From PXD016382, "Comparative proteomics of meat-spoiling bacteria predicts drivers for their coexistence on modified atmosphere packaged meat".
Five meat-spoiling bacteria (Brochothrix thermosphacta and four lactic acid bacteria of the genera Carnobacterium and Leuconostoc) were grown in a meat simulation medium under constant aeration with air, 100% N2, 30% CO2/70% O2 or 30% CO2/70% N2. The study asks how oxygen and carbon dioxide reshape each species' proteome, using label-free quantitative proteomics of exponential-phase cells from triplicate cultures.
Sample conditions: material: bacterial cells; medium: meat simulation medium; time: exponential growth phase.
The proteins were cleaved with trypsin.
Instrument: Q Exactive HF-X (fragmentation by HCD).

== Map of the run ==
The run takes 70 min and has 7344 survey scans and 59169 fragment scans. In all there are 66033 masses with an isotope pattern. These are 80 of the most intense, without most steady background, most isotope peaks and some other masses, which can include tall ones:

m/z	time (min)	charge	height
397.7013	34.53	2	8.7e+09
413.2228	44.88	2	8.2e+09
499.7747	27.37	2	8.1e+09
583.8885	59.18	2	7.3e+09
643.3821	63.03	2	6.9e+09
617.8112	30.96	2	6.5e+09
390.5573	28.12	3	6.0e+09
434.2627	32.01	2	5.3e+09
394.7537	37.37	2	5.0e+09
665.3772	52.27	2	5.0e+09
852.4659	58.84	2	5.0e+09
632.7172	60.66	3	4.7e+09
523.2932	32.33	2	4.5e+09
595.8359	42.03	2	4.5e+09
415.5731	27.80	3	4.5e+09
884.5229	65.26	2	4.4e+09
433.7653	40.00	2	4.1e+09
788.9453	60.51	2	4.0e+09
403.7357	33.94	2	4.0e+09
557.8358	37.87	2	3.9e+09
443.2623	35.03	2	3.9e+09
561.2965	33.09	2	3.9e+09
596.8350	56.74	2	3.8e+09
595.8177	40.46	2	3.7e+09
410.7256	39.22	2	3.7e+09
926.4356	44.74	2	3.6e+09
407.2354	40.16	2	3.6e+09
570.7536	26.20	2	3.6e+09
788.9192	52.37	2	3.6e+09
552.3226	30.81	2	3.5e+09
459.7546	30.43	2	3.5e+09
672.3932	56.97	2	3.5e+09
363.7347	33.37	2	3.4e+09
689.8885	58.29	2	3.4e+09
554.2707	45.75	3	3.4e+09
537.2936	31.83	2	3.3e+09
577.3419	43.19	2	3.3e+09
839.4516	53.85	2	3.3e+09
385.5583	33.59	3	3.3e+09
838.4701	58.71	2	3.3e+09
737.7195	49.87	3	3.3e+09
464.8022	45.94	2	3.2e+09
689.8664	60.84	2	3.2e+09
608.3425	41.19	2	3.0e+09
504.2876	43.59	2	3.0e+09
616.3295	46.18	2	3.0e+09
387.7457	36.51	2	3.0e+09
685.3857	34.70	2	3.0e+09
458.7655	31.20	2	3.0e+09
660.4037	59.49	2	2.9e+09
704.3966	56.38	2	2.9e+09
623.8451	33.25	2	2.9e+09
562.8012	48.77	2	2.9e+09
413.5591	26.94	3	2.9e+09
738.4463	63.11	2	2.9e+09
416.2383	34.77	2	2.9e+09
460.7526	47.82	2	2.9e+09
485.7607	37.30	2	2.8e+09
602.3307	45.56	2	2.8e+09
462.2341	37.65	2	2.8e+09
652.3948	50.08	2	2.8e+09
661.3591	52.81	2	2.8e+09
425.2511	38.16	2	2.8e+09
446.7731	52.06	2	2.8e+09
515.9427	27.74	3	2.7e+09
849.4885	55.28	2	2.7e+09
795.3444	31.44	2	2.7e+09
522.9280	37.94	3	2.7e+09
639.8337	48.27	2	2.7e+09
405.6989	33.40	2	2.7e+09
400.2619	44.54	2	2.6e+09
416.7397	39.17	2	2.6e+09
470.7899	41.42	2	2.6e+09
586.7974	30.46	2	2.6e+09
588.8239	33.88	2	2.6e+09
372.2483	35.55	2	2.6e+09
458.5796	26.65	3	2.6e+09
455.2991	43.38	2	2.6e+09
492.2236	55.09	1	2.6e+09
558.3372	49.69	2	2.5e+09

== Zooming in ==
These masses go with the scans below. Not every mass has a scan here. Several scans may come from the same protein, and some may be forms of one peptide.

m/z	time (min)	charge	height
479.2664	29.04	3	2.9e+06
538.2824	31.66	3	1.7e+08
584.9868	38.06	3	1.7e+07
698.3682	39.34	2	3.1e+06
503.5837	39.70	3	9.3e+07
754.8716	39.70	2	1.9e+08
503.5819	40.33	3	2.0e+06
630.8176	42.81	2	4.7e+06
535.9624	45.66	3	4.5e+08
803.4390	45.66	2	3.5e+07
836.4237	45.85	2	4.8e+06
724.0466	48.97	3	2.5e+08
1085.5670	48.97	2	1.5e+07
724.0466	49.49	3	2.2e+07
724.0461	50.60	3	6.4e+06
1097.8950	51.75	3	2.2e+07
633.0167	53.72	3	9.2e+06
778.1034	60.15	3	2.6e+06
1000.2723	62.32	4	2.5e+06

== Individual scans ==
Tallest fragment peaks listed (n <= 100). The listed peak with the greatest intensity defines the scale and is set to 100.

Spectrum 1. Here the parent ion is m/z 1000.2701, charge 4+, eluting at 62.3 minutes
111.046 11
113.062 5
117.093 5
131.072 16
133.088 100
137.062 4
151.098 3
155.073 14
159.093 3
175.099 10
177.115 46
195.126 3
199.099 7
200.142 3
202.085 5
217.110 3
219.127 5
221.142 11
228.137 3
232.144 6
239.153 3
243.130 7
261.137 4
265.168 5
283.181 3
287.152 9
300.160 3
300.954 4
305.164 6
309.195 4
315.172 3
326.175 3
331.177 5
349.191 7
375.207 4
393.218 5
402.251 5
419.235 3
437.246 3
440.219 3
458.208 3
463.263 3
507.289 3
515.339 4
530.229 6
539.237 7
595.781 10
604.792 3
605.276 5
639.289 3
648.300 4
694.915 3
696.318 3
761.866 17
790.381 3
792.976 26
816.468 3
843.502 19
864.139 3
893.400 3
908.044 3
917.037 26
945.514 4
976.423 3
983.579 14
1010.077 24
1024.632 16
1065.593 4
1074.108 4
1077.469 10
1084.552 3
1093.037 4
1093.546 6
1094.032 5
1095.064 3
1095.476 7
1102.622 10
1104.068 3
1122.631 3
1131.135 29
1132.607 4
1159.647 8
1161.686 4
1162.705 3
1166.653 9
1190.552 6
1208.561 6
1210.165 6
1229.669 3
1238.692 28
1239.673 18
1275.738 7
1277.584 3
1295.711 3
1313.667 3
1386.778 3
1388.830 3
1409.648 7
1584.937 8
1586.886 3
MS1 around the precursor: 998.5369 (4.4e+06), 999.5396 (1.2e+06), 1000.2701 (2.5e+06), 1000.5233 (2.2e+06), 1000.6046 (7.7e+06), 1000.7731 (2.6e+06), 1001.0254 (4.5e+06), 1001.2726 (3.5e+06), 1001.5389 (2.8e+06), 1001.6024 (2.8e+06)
Potential peptides:
1. LGASEM[+15.9949]SGGSTTISNIGSAGGQWFTPVINHPEVAILGIGR: fairly high, 90%
Source protein: Dihydrolipoamide acetyltransferase component of pyruvate dehydrogenase complex (pdhC, A0A2X0S2Z0)
Fragment annotation:
232.144: y2 +GR
402.251: y4 +GI
515.339: y5 +L
1024.632: y10
1161.686: y11 +H
1275.738: y12 +N
1388.830: y13 +I
694.915: y13 2+
1584.937: y15 +PV
792.976: y15 2+
843.502: y16 2+ +T
917.037: y17 2+ +F
1010.077: y18 2+ +W
1074.108: y19 2+ +Q
1102.622: y20 2+ +G
1131.135: y21 2+ +G
1166.653: y22 2+ +A
1210.165: y23 2+ +S
1238.692: y24 2+ +G
605.276: b6
1095.476: b12
1208.561: b13 +I
1409.648: b15 +SN
1065.593: y19-NH3 2+
1122.631: y21-NH3 2+
1229.669: y24-H2O 2+
440.219: b5-H2O
976.423: b11-H2O
1077.469: b12-H2O
1190.552: b13-H2O
1277.584: b14-H2O
202.085: SGG internal
228.137: GIG internal
300.160: EVA internal
315.172: ISN internal
326.175: PEV internal
159.093: immonium W
Probably mixed in: ETLAAENITLESLDAVVGR/2 at m/z 1001.05, with y8 816.468, y9 945.514, y11 1159.647, y13 1386.778

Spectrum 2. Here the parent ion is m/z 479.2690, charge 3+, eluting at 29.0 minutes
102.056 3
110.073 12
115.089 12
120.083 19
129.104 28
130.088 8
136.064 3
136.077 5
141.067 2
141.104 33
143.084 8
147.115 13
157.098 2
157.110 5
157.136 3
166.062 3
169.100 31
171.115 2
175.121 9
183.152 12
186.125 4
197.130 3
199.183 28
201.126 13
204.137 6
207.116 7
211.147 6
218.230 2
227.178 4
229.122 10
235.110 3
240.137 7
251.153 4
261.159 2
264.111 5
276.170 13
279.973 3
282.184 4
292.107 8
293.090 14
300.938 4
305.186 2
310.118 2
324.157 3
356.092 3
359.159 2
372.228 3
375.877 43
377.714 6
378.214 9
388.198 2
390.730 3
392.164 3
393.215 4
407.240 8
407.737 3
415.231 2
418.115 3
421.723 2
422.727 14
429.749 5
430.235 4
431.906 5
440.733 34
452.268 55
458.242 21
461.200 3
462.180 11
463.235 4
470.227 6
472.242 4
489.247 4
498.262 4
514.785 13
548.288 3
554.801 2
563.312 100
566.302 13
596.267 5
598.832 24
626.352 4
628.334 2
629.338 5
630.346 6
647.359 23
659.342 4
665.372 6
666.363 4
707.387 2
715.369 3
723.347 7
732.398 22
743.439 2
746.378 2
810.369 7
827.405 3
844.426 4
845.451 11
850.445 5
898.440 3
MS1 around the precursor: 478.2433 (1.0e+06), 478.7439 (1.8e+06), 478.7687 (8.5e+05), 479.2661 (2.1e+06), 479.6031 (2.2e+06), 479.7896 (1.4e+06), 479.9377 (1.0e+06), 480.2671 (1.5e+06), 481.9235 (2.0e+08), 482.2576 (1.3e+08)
Potential peptides:
1. AAPAPIAPGERETR: high, 99%
Source protein: Dihydrolipoamide acetyltransferase component of pyruvate dehydrogenase complex (pdhC, A0A2X0S2Z0)
Fragment annotation:
175.121: y1 +R
276.170: y2 +T
422.727: y7 2+
458.242: y8 2+ +A
514.785: y9 2+ +I
563.312: y10 2+ +P
598.832: y11 2+ +A
647.359: y12 2+ +P
431.906: y12 3+
143.084: b2 +AA
240.137: b3 +P
157.110: y1-H2O
827.405: y7-NH3
554.801: y10-NH3 2+
115.089: a2
282.184: API internal
102.056: immonium E

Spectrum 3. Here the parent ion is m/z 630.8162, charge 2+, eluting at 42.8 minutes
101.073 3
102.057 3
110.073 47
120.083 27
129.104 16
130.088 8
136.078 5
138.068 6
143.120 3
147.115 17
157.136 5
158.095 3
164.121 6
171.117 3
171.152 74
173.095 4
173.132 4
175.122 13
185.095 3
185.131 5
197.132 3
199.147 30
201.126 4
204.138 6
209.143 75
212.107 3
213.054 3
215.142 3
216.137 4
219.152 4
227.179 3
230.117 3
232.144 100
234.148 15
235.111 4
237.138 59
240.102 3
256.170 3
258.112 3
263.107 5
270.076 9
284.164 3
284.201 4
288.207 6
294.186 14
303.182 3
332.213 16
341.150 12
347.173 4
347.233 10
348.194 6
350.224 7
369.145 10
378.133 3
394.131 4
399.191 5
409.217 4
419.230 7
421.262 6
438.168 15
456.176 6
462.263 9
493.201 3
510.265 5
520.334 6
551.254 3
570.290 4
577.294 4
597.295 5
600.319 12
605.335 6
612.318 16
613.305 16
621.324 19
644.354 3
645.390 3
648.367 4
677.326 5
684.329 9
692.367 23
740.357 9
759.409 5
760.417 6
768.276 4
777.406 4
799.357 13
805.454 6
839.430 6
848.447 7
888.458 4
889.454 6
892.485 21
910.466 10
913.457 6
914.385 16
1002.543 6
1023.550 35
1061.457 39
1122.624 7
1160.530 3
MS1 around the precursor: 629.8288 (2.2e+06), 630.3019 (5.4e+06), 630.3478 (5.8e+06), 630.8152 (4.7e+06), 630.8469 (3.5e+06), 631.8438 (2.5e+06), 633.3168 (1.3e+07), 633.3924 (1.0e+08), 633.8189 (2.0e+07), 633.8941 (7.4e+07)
Potential peptides:
1. DN[-17.0265]GVSISSVAGSGK: low, 40%
Source protein: Dihydrolipoamide acetyltransferase component of pyruvate dehydrogenase complex (pdhC, A0A2X0S2Z0), if the peptide is right
Fragment annotation:
147.115: y1 +K
204.138: y2 +G
348.194: y4 +GS
419.230: y5 +A
605.335: y7 +SV
692.367: y8 +S
805.454: y9 +I
892.485: y10 +S
213.054: b2 +DN[-17.0265]
270.076: b3 +G
369.145: b4 +V
456.176: b5 +S
129.104: y1-H2O
130.088: y1-NH3
438.168: b5-H2O
551.254: b6-H2O
341.150: a4

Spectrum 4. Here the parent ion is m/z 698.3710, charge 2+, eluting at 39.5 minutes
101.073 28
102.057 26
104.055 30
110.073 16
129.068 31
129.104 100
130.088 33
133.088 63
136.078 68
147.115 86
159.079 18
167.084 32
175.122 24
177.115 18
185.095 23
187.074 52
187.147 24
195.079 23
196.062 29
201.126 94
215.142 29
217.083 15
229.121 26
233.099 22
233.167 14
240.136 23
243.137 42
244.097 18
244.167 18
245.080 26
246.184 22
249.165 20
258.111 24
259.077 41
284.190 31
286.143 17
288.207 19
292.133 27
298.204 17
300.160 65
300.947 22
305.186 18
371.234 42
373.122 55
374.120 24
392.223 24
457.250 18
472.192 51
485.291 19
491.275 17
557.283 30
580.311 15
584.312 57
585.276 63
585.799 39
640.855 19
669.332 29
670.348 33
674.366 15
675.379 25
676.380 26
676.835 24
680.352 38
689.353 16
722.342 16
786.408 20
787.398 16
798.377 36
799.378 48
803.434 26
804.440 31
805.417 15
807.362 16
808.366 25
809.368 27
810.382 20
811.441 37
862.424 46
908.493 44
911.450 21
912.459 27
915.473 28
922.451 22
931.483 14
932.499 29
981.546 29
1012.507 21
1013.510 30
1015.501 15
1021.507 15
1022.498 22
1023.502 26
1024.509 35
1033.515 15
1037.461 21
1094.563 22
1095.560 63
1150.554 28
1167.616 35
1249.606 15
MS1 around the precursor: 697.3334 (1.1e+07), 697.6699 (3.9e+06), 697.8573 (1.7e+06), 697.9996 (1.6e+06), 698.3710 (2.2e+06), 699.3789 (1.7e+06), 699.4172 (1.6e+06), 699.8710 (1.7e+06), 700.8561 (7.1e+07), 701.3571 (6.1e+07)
Potential peptides:
1. DIGEGIHEGEIVK: high, 99%
Source protein: Dihydrolipoamide acetyltransferase component of pyruvate dehydrogenase complex (pdhC, A0A2X0S2Z0)
Fragment annotation:
147.115: y1 +K
246.184: y2 +V
811.441: y7
981.546: y9 +GI
491.275: y9 2+
1167.616: y11 +GE
584.312: y11 2+
640.855: y12 2+ +I
229.121: b2 +DI
286.143: b3 +G
1037.461: b10
1150.554: b11 +I
1249.606: b12 +V
129.104: y1-H2O
130.088: y1-NH3
201.126: a2
689.353: p-H2O 2+
102.057: immonium E
110.073: immonium H

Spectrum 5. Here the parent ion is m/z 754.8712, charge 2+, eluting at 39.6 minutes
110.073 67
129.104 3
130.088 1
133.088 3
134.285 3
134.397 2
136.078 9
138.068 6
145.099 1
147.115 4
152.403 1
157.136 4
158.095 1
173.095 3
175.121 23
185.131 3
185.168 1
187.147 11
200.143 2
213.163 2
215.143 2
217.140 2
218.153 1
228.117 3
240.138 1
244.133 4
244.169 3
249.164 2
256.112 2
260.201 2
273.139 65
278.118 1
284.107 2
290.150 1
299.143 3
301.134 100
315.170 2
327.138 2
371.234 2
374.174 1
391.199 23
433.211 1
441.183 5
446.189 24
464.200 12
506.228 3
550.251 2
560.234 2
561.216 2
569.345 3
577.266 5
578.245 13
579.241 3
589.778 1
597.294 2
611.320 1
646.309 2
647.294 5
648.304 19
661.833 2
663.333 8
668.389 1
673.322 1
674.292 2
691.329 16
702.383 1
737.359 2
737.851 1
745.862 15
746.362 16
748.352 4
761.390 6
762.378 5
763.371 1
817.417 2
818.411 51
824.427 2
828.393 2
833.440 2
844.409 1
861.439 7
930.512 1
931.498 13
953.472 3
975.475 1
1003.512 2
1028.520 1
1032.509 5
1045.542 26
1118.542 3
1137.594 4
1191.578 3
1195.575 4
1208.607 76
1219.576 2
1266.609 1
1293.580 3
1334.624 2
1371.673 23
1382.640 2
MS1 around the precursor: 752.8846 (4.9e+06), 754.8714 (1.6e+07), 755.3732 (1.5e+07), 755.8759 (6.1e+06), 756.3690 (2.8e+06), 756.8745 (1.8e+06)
Potential peptides:
1. HYYNIGIAADTDR: high, 99%
Source protein: Dihydrolipoamide acetyltransferase component of pyruvate dehydrogenase complex (pdhC, A0A2X0S2Z0)
Fragment annotation:
175.121: y1 +R
290.150: y2 +D
391.199: y3 +T
506.228: y4 +D
577.266: y5 +A
648.304: y6 +A
761.390: y7 +I
818.411: y8 +G
931.498: y9 +I
1045.542: y10 +N
1208.607: y11 +Y
1371.673: y12 +Y
301.134: b2 +HY
464.200: b3 +Y
578.245: b4 +N
691.329: b5 +I
748.352: b6 +G
861.439: b7 +I
1003.512: b9 +AA
1118.542: b10 +D
1334.624: b12 +TD
158.095: y1-NH3
374.174: y3-NH3
1028.520: y10-NH3
1191.578: y11-NH3
446.189: b3-H2O
560.234: b4-H2O
561.216: b4-NH3
673.322: b5-H2O
844.409: b7-NH3
273.139: a2
550.251: a4
663.333: a5
833.440: a7
745.862: p-H2O 2+
746.362: p-NH3 2+
157.136: IA-CO internal
185.131: IA internal
278.118: YN internal
299.143: YY-CO internal
327.138: YY internal
441.183: YYN internal
110.073: immonium H
136.078: immonium Y
Probably mixed in: TAAAYGNVTEVEER/2 at m/z 755.37, with b2 173.095, b3 244.133, b4 315.170, y3 433.211, y6 762.378, y9 1032.509, y10 1195.575, y11 1266.609

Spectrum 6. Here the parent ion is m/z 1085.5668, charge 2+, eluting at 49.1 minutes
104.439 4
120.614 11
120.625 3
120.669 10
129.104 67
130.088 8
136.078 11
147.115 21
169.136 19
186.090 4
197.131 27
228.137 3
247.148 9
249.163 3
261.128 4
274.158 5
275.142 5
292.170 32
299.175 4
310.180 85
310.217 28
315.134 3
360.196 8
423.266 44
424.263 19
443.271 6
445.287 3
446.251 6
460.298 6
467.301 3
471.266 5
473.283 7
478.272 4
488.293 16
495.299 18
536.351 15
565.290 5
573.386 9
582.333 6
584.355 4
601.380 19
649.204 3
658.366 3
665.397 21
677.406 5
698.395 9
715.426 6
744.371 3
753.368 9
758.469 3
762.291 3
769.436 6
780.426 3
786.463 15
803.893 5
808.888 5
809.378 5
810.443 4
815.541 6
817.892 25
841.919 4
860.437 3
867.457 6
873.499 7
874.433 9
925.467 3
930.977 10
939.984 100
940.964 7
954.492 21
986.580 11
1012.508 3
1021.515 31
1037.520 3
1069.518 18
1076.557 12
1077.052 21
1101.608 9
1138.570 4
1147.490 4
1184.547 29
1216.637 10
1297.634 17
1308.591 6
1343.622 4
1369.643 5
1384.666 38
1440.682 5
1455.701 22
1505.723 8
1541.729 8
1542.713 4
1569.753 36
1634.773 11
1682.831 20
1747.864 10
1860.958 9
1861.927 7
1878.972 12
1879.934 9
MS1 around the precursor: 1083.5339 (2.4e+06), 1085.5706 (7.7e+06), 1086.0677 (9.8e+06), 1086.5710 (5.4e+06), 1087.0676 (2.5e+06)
Potential peptides:
1. KYPVLNASIDDSSDEIIYK: high, 99%
Source protein: Dihydrolipoamide acetyltransferase component of pyruvate dehydrogenase complex (pdhC, A0A2X0S2Z0)
Fragment annotation:
147.115: y1 +K
310.180: y2 +Y
423.266: y3 +I
536.351: y4 +I
665.397: y5 +E
780.426: y6 +D
867.457: y7 +S
954.492: y8 +S
1069.518: y9 +D
1184.547: y10 +D
1297.634: y11 +I
1384.666: y12 +S
1455.701: y13 +A
1569.753: y14 +N
1682.831: y15 +L
841.919: y15 2+
1878.972: y17 +PV
939.984: y17 2+
1021.515: y18 2+ +Y
292.170: b2 +KY
488.293: b4 +PV
601.380: b5 +L
715.426: b6 +N
786.463: b7 +A
873.499: b8 +S
986.580: b9 +I
1101.608: b10 +D
1216.637: b11 +D
1505.723: b14 +SSD
753.368: b14 2+
1634.773: b15 +E
817.892: b15 2+
1747.864: b16 +I
874.433: b16 2+
1860.958: b17 +I
930.977: b17 2+
1012.508: b18 2+ +Y
129.104: y1-H2O
130.088: y1-NH3
1861.927: y17-NH3
274.158: b2-H2O
275.142: b2-NH3
471.266: b4-NH3
584.355: b5-NH3
698.395: b6-NH3
769.436: b7-NH3
744.371: b14-H2O 2+
808.888: b15-H2O 2+
809.378: b15-NH3 2+
460.298: a4
573.386: a5
758.469: a7
1076.557: p-H2O 2+
1077.052: p-NH3 2+
169.136: PV-CO internal
186.090: NA internal
197.131: PV internal
228.137: LN internal
261.128: YP internal
299.175: LNA internal
310.217: PVL internal
360.196: YPV internal
424.263: PVLN internal
473.283: YPVL internal
495.299: PVLNA internal
582.333: PVLNAS internal
136.078: immonium Y

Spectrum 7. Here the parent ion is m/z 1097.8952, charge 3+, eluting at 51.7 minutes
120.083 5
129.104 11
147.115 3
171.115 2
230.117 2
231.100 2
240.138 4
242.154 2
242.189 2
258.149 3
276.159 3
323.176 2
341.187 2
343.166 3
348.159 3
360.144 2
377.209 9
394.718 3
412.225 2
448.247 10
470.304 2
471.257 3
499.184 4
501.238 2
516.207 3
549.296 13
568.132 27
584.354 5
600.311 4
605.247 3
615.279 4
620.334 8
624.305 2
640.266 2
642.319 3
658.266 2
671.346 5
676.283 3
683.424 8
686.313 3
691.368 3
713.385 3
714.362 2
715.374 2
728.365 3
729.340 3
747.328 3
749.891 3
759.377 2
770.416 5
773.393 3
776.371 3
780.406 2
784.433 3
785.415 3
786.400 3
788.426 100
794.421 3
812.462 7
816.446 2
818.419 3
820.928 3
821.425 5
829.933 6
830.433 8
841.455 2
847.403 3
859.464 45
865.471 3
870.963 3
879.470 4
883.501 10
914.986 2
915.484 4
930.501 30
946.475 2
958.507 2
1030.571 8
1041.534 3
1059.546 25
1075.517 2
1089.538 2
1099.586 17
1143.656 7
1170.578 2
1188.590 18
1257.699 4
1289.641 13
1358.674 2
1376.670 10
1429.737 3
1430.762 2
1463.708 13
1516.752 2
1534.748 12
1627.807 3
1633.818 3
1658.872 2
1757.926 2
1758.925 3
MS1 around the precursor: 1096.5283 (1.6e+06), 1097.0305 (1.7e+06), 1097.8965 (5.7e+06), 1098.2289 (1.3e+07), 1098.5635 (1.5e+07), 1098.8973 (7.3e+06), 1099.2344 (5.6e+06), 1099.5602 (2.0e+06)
Potential peptides:
1. VLKENVEAFLNGDSAAVASSTEEAAPAATATEK: high, 99%
Source protein: Dihydrolipoamide acetyltransferase component of pyruvate dehydrogenase complex (pdhC, A0A2X0S2Z0)
Fragment annotation:
147.115: y1 +K
276.159: y2 +E
377.209: y3 +T
448.247: y4 +A
549.296: y5 +T
620.334: y6 +A
691.368: y7 +A
788.426: y8 +P
394.718: y8 2+
859.464: y9 +A
930.501: y10 +A
1059.546: y11 +E
1188.590: y12 +E
1289.641: y13 +T
1376.670: y14 +S
1463.708: y15 +S
1534.748: y16 +A
1633.818: y17 +V
470.304: b4
683.424: b6 +NV
812.462: b7 +E
883.501: b8 +A
1030.571: b9 +F
1143.656: b10 +L
1257.699: b11 +N
715.374: b13 2+ +GD
794.421: b15 2+ +SA
1658.872: b16 +A
829.933: b16 2+
1757.926: b17 +V
879.470: b17 2+
914.986: b18 2+ +A
958.507: b19 2+ +S
129.104: y1-H2O
258.149: y2-H2O
770.416: y8-H2O
841.455: y9-H2O
1041.534: y11-H2O
1170.578: y12-H2O
1358.674: y14-H2O
749.891: b14-H2O 2+
785.415: b15-H2O 2+
820.928: b16-H2O 2+
821.425: b16-NH3 2+
870.963: b17-NH3 2+
171.115: AV internal
230.117: SAA internal
231.100: TE internal
240.138: AAP internal
242.154: AAV internal
242.189: LK internal
341.187: PAAT internal
343.166: ENV internal
348.159: EAF internal
360.144: TEE internal
412.225: PAATA internal
120.083: immonium F
830.433: b16 2+ M+1
915.484: b18 2+ M+1
1758.925: b17 M+1

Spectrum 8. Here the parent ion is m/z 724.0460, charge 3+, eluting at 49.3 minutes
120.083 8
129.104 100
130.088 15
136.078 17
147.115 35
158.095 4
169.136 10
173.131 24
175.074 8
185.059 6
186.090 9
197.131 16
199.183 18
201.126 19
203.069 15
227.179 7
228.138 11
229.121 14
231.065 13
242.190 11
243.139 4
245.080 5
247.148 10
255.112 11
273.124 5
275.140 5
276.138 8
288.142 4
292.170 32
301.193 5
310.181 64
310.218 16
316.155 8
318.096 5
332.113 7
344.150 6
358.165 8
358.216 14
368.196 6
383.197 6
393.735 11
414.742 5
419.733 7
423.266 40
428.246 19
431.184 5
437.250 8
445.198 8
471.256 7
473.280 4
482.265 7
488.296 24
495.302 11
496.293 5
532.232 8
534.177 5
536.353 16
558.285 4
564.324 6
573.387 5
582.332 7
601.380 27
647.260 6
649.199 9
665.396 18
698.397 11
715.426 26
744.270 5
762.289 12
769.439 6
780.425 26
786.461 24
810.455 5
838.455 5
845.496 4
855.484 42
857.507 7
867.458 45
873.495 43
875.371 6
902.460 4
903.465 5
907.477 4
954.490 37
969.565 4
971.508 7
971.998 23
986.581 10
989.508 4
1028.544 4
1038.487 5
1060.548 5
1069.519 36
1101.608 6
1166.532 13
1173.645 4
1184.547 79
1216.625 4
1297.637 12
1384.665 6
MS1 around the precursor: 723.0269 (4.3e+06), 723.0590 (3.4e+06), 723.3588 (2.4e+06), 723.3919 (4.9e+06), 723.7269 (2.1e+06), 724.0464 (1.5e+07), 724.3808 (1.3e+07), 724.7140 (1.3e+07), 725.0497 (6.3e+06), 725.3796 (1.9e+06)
Same neutral mass as scan 6, at another charge and at about the same time. The peaks in common include that scan's y5, y6, y7, y8, y9, y10, y11 and y12.
Potential peptides:
1. KYPVLNASIDDSSDEIIYK: high, 99%
Source protein: Dihydrolipoamide acetyltransferase component of pyruvate dehydrogenase complex (pdhC, A0A2X0S2Z0)
Fragment annotation:
147.115: y1 +K
310.181: y2 +Y
423.266: y3 +I
536.353: y4 +I
665.396: y5 +E
780.425: y6 +D
867.458: y7 +S
954.490: y8 +S
1069.519: y9 +D
1184.547: y10 +D
1297.637: y11 +I
1384.665: y12 +S
292.170: b2 +KY
488.296: b4 +PV
601.380: b5 +L
301.193: b5 2+
715.426: b6 +N
358.216: b6 2+
786.461: b7 +A
393.735: b7 2+
873.495: b8 +S
437.250: b8 2+
986.581: b9 +I
1101.608: b10 +D
129.104: y1-H2O
130.088: y1-NH3
1166.532: y10-H2O
275.140: b2-NH3
698.397: b6-NH3
769.439: b7-NH3
855.484: b8-H2O
428.246: b8-H2O 2+
573.387: a5
845.496: a8
158.095: NA-CO internal
169.136: PV-CO internal
173.131: SI-CO internal
175.074: SS internal
185.059: DS-H2O internal
186.090: NA internal
197.131: PV internal
199.183: II-CO internal
201.126: SI internal
203.069: DS internal
227.179: II internal
228.138: LN internal
229.121: ID internal
231.065: DD internal
243.139: EI internal
245.080: DE internal
255.112: NAS-H2O internal
273.124: NAS internal
310.218: PVL internal
316.155: SID internal
318.096: DDS internal
332.113: SDE internal
344.150: IDD internal
358.165: DEI internal
431.184: SIDD internal
445.198: SDEI internal
473.280: YPVL internal
495.302: PVLNA internal
582.332: PVLNAS internal
136.078: immonium Y

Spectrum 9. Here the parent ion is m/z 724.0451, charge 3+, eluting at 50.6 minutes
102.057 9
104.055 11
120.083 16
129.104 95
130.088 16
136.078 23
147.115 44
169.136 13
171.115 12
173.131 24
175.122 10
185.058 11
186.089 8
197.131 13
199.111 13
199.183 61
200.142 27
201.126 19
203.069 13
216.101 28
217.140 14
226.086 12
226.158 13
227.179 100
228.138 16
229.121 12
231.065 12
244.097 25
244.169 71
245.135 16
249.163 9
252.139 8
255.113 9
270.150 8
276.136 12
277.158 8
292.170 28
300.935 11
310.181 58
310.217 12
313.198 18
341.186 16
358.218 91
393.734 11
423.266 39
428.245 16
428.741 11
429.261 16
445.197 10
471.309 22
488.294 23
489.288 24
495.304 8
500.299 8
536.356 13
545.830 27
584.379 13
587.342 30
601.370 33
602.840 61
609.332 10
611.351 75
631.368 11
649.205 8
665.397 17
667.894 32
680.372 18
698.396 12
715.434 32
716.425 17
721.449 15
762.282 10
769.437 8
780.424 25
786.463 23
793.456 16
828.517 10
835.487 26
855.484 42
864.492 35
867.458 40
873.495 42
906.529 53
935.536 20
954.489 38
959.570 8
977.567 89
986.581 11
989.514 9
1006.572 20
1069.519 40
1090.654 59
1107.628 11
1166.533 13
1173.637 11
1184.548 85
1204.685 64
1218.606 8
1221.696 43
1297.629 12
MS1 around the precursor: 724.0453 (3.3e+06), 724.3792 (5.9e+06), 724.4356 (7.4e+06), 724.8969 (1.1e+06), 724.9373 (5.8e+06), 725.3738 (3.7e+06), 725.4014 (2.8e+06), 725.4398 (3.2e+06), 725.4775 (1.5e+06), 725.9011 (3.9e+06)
The same precursor as scan 8. The peaks in common include scan 8's y4, y5, y6, y7, y8, y9, y10 and y11.
Potential peptides:
1. KYPVLNASIDDSSDEIIYK: high, 99%
Source protein: Dihydrolipoamide acetyltransferase component of pyruvate dehydrogenase complex (pdhC, A0A2X0S2Z0)
Fragment annotation:
147.115: y1 +K
310.181: y2 +Y
423.266: y3 +I
536.356: y4 +I
665.397: y5 +E
780.424: y6 +D
867.458: y7 +S
954.489: y8 +S
1069.519: y9 +D
1184.548: y10 +D
1297.629: y11 +I
292.170: b2 +KY
488.294: b4 +PV
358.218: b6 2+ +LN
786.463: b7 +A
393.734: b7 2+
873.495: b8 +S
986.581: b9 +I
129.104: y1-H2O
130.088: y1-NH3
1166.533: y10-H2O
698.396: b6-NH3
769.437: b7-NH3
855.484: b8-H2O
428.245: b8-H2O 2+
428.741: b8-NH3 2+
310.217: PVL internal
445.197: SDEI internal
102.057: immonium E
136.078: immonium Y

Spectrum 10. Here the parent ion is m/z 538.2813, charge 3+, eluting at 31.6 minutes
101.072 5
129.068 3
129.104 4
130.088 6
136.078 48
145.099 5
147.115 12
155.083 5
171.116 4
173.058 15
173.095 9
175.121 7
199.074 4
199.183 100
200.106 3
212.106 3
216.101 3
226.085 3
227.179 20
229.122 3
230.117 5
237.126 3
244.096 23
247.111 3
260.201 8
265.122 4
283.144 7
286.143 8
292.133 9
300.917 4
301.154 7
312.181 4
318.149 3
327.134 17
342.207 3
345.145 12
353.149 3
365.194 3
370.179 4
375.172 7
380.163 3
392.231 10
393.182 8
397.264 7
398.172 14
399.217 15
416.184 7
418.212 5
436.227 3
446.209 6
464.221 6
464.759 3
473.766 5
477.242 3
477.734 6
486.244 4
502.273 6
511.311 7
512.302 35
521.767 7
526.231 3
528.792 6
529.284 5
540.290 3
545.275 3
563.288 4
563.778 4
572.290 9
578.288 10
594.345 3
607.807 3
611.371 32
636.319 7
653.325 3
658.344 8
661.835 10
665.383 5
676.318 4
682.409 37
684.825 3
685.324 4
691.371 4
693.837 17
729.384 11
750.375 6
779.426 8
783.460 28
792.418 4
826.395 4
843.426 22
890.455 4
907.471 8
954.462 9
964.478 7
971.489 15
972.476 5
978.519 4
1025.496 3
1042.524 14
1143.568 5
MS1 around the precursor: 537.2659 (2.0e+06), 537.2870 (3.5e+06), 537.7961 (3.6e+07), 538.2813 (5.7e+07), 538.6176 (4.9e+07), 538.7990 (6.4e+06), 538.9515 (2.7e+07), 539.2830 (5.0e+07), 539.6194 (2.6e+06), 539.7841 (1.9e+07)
Potential peptides:
1. IIDGATAQNAM[+15.9949]NHIK: high, 99%
Source protein: Dihydrolipoamide acetyltransferase component of pyruvate dehydrogenase complex (pdhC, A0A2X0S2Z0)
Fragment annotation:
147.115: y1 +K
260.201: y2 +I
397.264: y3 +H
511.311: y4 +N
658.344: y5 +M[+15.9949]
729.384: y6 +A
365.194: y6 2+
843.426: y7 +N
971.489: y8 +Q
486.244: y8 2+
1042.524: y9 +A
521.767: y9 2+
1143.568: y10 +T
572.290: y10 2+
607.807: y11 2+ +A
636.319: y12 2+ +G
693.837: y13 2+ +D
750.375: y14 2+ +I
227.179: b2 +II
342.207: b3 +D
129.104: y1-H2O
130.088: y1-NH3
594.345: y5-CH4SO
665.383: y6-CH4SO
779.426: y7-CH4SO
826.395: y7-NH3
954.462: y8-NH3
477.734: y8-NH3 2+
978.519: y9-CH4SO
1025.496: y9-NH3
540.290: y10-CH4SO 2+
563.288: y10-H2O 2+
563.778: y10-NH3 2+
661.835: y13-CH4SO 2+
684.825: y13-H2O 2+
685.324: y13-NH3 2+
199.183: a2
212.106: GAT-H2O internal
230.117: GAT internal
244.096: DGA internal
283.144: TAQ-H2O internal
286.143: IDG internal
301.154: TAQ internal
345.145: DGAT internal
101.072: immonium Q
Probably mixed in: AGYTAVISHR/2 at m/z 537.80, with b2 129.068, y1 175.121, b3 292.133, y2 312.181, b4 393.182, y3 399.217, b5 464.221, y4 512.302, y5 611.371, y6 682.409, y7 783.460

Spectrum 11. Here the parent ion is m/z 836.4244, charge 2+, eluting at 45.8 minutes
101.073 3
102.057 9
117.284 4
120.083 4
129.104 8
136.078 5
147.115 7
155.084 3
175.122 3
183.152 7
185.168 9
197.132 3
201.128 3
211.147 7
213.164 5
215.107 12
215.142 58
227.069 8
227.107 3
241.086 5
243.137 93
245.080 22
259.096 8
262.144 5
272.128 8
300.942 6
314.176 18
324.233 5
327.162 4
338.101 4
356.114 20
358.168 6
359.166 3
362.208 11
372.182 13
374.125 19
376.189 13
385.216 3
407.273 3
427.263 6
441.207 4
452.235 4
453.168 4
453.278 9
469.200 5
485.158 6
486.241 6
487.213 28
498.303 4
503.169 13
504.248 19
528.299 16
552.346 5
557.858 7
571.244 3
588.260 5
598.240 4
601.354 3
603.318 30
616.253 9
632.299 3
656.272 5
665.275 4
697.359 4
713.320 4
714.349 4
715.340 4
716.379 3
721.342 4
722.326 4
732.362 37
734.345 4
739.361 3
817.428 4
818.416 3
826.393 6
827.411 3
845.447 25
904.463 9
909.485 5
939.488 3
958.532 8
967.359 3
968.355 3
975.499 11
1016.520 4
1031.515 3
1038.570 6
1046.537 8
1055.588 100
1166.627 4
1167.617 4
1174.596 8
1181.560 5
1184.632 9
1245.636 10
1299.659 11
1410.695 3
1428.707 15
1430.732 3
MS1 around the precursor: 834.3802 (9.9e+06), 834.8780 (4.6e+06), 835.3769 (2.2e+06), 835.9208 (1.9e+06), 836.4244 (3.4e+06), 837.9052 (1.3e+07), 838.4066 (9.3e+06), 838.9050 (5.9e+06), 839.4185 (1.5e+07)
Potential peptides:
1. IEEDEPLLEVQNDK picked at isotope +1: high, 99%
Source protein: Dihydrolipoamide acetyltransferase component of pyruvate dehydrogenase complex (pdhC, A0A2X0S2Z0)
Fragment annotation:
147.115: y1 +K
262.144: y2 +D
376.189: y3 +N
504.248: y4 +Q
603.318: y5 +V
732.362: y6 +E
845.447: y7 +L
958.532: y8 +L
1055.588: y9 +P
528.299: y9 2+
1184.632: y10 +E
1299.659: y11 +D
1428.707: y12 +E
243.137: b2 +IE
372.182: b3 +E
487.213: b4 +D
616.253: b5 +E
826.393: b7 +PL
939.488: b8 +L
129.104: y1-H2O
486.241: y4-H2O
714.349: y6-H2O
715.340: y6-NH3
1038.570: y9-NH3
1166.627: y10-H2O
1410.695: y12-H2O
469.200: b4-H2O
598.240: b5-H2O
215.142: a2
588.260: a5
827.411: p-NH3 2+
183.152: PL-CO internal
211.147: PL internal
227.069: ED-H2O internal
227.107: EP internal
241.086: EE-H2O internal
245.080: ED internal
259.096: EE internal
324.233: PLL internal
356.114: EED-H2O internal
374.125: EED internal
453.278: EPLL internal
503.169: EEDE internal
552.346: PLLEV internal
101.073: immonium Q
102.057: immonium E

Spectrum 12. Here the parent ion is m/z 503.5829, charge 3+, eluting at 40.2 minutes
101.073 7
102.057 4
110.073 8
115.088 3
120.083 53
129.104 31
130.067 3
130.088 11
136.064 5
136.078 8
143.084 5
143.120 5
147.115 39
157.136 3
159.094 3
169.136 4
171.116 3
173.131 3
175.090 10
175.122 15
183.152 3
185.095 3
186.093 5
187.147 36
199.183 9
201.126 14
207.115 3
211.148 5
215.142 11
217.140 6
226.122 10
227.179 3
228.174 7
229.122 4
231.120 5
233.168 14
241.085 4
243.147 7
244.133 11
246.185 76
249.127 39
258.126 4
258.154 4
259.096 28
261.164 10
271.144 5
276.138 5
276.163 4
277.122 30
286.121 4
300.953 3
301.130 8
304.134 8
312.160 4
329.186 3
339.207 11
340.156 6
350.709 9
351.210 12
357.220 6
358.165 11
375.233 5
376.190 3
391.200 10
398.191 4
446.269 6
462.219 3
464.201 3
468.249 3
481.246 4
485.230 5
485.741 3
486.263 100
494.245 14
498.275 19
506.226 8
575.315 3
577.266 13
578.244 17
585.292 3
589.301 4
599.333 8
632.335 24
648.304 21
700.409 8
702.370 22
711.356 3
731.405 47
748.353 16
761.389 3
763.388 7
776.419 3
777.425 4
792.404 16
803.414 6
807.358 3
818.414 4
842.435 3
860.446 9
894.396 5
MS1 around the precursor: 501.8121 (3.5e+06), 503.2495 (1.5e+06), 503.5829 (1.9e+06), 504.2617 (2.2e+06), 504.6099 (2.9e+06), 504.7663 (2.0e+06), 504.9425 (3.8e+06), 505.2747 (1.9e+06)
The same neutral mass as scan 5, at another charge. The peaks in common include scan 5's b6, y1, y3, y4, y5, y6, y7 and y8.
Potential peptides:
1. HYYNIGIAADTDR: fairly high, 90%
Source protein: Dihydrolipoamide acetyltransferase component of pyruvate dehydrogenase complex (pdhC, A0A2X0S2Z0)
Fragment annotation:
175.122: y1 +R
391.200: y3 +TD
506.226: y4 +D
577.266: y5 +A
648.304: y6 +A
761.389: y7 +I
818.414: y8 +G
464.201: b3 +HYY
578.244: b4 +N
748.353: b6 +IG
110.073: immonium H
136.078: immonium Y
Probably mixed in: FEVGEGIEK/2 at m/z 504.26, with y1 147.115, b2 277.122, b3 376.190, y4 446.269, y5 575.315, y6 632.335, y7 731.405, y8 860.446

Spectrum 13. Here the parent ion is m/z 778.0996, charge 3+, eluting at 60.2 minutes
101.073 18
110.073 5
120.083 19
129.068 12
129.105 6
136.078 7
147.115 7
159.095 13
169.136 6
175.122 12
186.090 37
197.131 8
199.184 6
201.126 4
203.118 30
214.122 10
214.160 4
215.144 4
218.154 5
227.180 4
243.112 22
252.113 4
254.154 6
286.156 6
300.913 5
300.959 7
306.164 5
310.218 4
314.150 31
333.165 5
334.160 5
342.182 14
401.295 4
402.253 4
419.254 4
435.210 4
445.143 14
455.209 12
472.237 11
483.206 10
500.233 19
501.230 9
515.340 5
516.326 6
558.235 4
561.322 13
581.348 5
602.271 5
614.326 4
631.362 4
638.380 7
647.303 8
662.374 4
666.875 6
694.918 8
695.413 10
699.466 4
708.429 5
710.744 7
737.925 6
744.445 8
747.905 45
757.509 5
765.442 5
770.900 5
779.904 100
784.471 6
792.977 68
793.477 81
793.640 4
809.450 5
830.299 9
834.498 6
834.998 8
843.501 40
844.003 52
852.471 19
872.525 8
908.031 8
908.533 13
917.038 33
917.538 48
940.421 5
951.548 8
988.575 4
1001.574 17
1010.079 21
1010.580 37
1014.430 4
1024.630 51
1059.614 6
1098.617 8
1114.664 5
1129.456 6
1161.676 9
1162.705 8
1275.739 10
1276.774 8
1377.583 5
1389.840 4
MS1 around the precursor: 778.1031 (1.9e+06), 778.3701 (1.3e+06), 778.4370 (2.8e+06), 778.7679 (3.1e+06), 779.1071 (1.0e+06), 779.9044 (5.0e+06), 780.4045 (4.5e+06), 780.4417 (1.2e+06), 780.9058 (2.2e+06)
Relative to scan 1, the neutral mass is about 1665.77 Da lighter. Recurring here: scan 1's y5, y10, y12, y13 2+, y15 2+, y16 2+, y17 2+ and y18 2+.
Potential peptides:
1. AGGQWFTPVINHPEVAILGIGR: high, 99%
Source protein: Dihydrolipoamide acetyltransferase component of pyruvate dehydrogenase complex (pdhC, A0A2X0S2Z0)
Fragment annotation:
175.122: y1 +R
402.253: y4 +GIG
515.340: y5 +L
699.466: y7 +AI
1024.630: y10 +PEV
581.348: y11 2+ +H
1275.739: y12 +N
694.918: y13 2+ +I
744.445: y14 2+ +V
792.977: y15 2+ +P
843.501: y16 2+ +T
917.038: y17 2+ +F
1010.079: y18 2+ +W
129.068: b2 +AG
186.090: b3 +G
314.150: b4 +Q
500.233: b5 +W
647.303: b6 +F
784.471: y15-NH3 2+
834.498: y16-H2O 2+
908.031: y17-H2O 2+
1001.574: y18-NH3 2+
483.206: b5-NH3
101.073: a2
286.156: a4
472.237: a5
243.112: GGQ internal
310.218: PVI internal
435.210: WFT internal
561.322: PVINH internal
110.073: immonium H
120.083: immonium F
159.095: immonium W
695.413: y13 2+ M+1
793.477: y15 2+ M+1
834.998: y16-H2O 2+ M+1
844.003: y16 2+ M+1
908.533: y17-H2O 2+ M+1
917.538: y17 2+ M+1
1010.580: y18 2+ M+1

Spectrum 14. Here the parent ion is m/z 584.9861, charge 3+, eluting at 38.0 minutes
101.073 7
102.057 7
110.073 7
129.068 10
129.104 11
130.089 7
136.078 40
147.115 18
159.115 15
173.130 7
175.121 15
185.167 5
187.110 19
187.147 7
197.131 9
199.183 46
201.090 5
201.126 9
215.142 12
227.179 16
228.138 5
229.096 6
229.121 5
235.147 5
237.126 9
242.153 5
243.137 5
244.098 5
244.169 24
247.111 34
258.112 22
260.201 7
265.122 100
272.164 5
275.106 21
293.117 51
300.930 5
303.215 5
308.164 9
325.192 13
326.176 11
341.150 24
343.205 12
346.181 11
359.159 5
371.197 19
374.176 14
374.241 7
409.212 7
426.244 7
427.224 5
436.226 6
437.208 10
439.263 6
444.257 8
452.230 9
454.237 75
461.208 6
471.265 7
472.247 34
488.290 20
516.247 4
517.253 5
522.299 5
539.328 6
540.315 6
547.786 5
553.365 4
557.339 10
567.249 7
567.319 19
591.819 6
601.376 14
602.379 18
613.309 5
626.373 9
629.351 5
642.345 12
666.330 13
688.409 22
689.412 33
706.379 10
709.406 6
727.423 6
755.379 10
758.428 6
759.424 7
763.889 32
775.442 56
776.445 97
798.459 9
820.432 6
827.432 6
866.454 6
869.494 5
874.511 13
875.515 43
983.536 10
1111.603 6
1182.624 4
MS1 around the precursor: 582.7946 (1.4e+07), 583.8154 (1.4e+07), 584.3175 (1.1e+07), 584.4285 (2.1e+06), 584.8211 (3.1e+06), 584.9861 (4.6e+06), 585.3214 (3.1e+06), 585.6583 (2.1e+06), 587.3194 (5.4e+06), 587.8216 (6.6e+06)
Compared with scan 10, this peptide measures about 140.11 Da heavier. Shared peaks include that scan's b2. Moved by the same mass: that scan's y5 to 798.459 (y6 here), y6 to 869.494 (y7 here), y7 to 983.536 (y8 here), y8 to 1111.603 (y9 here), y9 to 1182.624 (y10 here).
Potential peptides:
1. IIDGATAQNAMNHIKR: fairly high, 90%
Source protein: Dihydrolipoamide acetyltransferase component of pyruvate dehydrogenase complex (pdhC, A0A2X0S2Z0)
Fragment annotation:
175.121: y1 +R
303.215: y2 +K
553.365: y4 +HI
798.459: y6 +MN
869.494: y7 +A
983.536: y8 +N
1111.603: y9 +Q
1182.624: y10 +A
591.819: y10 2+
706.379: y13 2+ +GAT
763.889: y14 2+ +D
820.432: y15 2+ +I
227.179: b2 +II
547.786: y9-NH3 2+
755.379: y14-NH3 2+
866.454: b9-H2O
199.183: a2
101.073: immonium Q
110.073: immonium H

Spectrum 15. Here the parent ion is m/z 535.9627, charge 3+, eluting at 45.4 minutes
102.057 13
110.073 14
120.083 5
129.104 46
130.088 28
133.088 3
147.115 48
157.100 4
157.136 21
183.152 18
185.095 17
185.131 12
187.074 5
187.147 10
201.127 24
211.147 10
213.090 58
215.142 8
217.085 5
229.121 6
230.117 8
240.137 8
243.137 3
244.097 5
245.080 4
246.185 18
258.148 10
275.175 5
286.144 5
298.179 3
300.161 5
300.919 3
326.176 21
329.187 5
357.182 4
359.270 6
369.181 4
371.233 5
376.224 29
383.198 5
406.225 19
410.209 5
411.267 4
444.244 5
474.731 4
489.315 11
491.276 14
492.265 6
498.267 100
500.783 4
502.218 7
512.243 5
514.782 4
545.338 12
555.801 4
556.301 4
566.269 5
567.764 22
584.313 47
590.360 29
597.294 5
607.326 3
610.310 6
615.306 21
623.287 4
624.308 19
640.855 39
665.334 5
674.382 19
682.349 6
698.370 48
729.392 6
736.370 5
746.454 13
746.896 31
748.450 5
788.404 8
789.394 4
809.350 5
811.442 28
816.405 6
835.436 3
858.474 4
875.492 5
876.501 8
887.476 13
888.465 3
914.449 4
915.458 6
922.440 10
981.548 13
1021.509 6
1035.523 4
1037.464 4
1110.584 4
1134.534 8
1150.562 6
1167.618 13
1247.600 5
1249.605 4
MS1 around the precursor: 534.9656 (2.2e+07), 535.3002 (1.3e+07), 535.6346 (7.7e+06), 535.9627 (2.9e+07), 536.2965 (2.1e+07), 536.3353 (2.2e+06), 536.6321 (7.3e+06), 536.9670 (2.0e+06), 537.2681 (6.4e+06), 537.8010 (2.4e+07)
Against scan 4, this peptide measures about 210.14 Da heavier. Shared peaks include that scan's y1, y2, y7, y9, y9 2+, y11, y11 2+ and y12 2+. Shifted by that mass: scan 4's b10 to 1247.600 (b12 here).
Potential peptides:
1. LPDIGEGIHEGEIVK: high, 99%
Source protein: Dihydrolipoamide acetyltransferase component of pyruvate dehydrogenase complex (pdhC, A0A2X0S2Z0)
Fragment annotation:
147.115: y1 +K
246.185: y2 +V
359.270: y3 +I
545.338: y5 +GE
674.382: y6 +E
811.442: y7 +H
406.225: y7 2+
981.548: y9 +GI
491.276: y9 2+
555.801: y10 2+ +E
1167.618: y11 +G
584.313: y11 2+
640.855: y12 2+ +I
698.370: y13 2+ +D
746.896: y14 2+ +P
498.267: y14 3+
211.147: b2 +LP
326.176: b3 +D
682.349: b7
1247.600: b12
624.308: b12 2+
129.104: y1-H2O
130.088: y1-NH3
615.306: b12-H2O 2+
183.152: a2
298.179: a3
185.095: PD-CO internal
187.074: GE internal
201.127: DI-CO internal
213.090: PD internal
215.142: EI-CO internal
229.121: DI internal
243.137: EI internal
244.097: GEG internal
286.144: DIG internal
300.161: IGE internal
357.182: IGEG internal
383.198: PDIG internal
512.243: PDIGE internal
102.057: immonium E
110.073: immonium H
556.301: y10 2+ M+1

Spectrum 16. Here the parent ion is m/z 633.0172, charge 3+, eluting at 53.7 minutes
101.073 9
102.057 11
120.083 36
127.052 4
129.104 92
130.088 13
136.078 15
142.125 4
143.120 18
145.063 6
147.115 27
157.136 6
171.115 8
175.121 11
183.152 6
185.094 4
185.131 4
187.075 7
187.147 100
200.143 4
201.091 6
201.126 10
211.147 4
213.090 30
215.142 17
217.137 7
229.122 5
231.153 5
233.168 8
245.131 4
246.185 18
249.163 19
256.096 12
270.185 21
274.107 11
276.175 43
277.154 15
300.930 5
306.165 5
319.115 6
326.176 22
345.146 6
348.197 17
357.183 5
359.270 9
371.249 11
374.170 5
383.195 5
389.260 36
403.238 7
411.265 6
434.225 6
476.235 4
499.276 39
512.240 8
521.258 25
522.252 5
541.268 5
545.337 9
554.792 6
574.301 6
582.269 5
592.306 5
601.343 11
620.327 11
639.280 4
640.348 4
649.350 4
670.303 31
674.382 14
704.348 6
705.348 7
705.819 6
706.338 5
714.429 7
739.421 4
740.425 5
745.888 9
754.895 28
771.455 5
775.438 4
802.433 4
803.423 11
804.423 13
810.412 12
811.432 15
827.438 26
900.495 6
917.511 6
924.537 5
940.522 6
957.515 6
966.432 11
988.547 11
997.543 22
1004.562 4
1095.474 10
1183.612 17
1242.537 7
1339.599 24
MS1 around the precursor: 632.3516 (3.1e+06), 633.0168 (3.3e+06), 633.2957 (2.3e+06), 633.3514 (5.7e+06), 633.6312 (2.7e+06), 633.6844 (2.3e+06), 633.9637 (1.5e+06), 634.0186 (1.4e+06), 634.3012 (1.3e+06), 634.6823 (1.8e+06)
Compared with scan 15, this peptide measures about 291.16 Da heavier. The peaks in common include that scan's y1, y2, y3, y5 and y6.
Potential peptides:
1. FKLPDIGEGIH[+15.9949]EGEIVK: fairly high, 90%
Source protein: Dihydrolipoamide acetyltransferase component of pyruvate dehydrogenase complex (pdhC, A0A2X0S2Z0)
Fragment annotation:
147.115: y1 +K
246.185: y2 +V
359.270: y3 +I
545.337: y5 +GE
674.382: y6 +E
827.438: y7 +H[+15.9949]
940.522: y8 +I
997.543: y9 +G
499.276: y9 2+
1183.612: y11 +GE
592.306: y11 2+
754.895: y14 2+ +PDI
811.432: y15 2+ +L
276.175: b2 +FK
389.260: b3 +L
601.343: b5 +PD
714.429: b6 +I
771.455: b7 +G
900.495: b8 +E
957.515: b9 +G
129.104: y1-H2O
130.088: y1-NH3
810.412: y7-NH3
554.792: y10-H2O 2+
745.888: y14-H2O 2+
802.433: y15-H2O 2+
371.249: b3-H2O
326.176: LPD internal
357.183: IGEG internal
383.195: PDIG internal
512.240: PDIGE internal
102.057: immonium E
120.083: immonium F

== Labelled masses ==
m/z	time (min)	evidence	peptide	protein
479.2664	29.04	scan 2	AAPAPIAPGERETR	pdhC
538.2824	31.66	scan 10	IIDGATAQNAM[+15.9949]NHIK	pdhC
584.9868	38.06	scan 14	IIDGATAQNAMNHIKR	pdhC
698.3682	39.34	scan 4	DIGEGIHEGEIVK	pdhC
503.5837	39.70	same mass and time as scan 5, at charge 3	HYYNIGIAADTDR	pdhC
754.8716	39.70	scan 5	HYYNIGIAADTDR	pdhC
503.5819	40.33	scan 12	HYYNIGIAADTDR	pdhC
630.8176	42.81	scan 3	DN[-17.0265]GVSISSVAGSGK (only a guess)	pdhC, if the peptide is right
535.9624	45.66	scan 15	LPDIGEGIHEGEIVK	pdhC
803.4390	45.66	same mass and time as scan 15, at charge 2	LPDIGEGIHEGEIVK	pdhC
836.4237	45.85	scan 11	IEEDEPLLEVQNDK picked at isotope +1	pdhC
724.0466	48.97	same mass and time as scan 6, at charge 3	KYPVLNASIDDSSDEIIYK	pdhC
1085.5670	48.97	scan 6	KYPVLNASIDDSSDEIIYK	pdhC
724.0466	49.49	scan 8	KYPVLNASIDDSSDEIIYK	pdhC
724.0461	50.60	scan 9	KYPVLNASIDDSSDEIIYK	pdhC
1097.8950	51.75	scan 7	VLKENVEAFLNGDSAAVASSTEEAAPAATATEK	pdhC
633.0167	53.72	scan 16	FKLPDIGEGIH[+15.9949]EGEIVK	pdhC
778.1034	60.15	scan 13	AGGQWFTPVINHPEVAILGIGR	pdhC
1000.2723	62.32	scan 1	LGASEM[+15.9949]SGGSTTISNIGSAGGQWFTPVINHPEVAILGIGR	pdhC

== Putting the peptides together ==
- Scans 1, 2, 4, 5, 6, 7, 8, 9, 10, 11, 12, 13, 14, 15 and 16: 12 peptides of Dihydrolipoamide acetyltransferase component of pyruvate dehydrogenase complex (pdhC, A0A2X0S2Z0). These scans cover residues 5-21, 30-43, 165-211, 280-311, 345-384 and 412-427 of its 439 residues. Scan 3 may belong here too.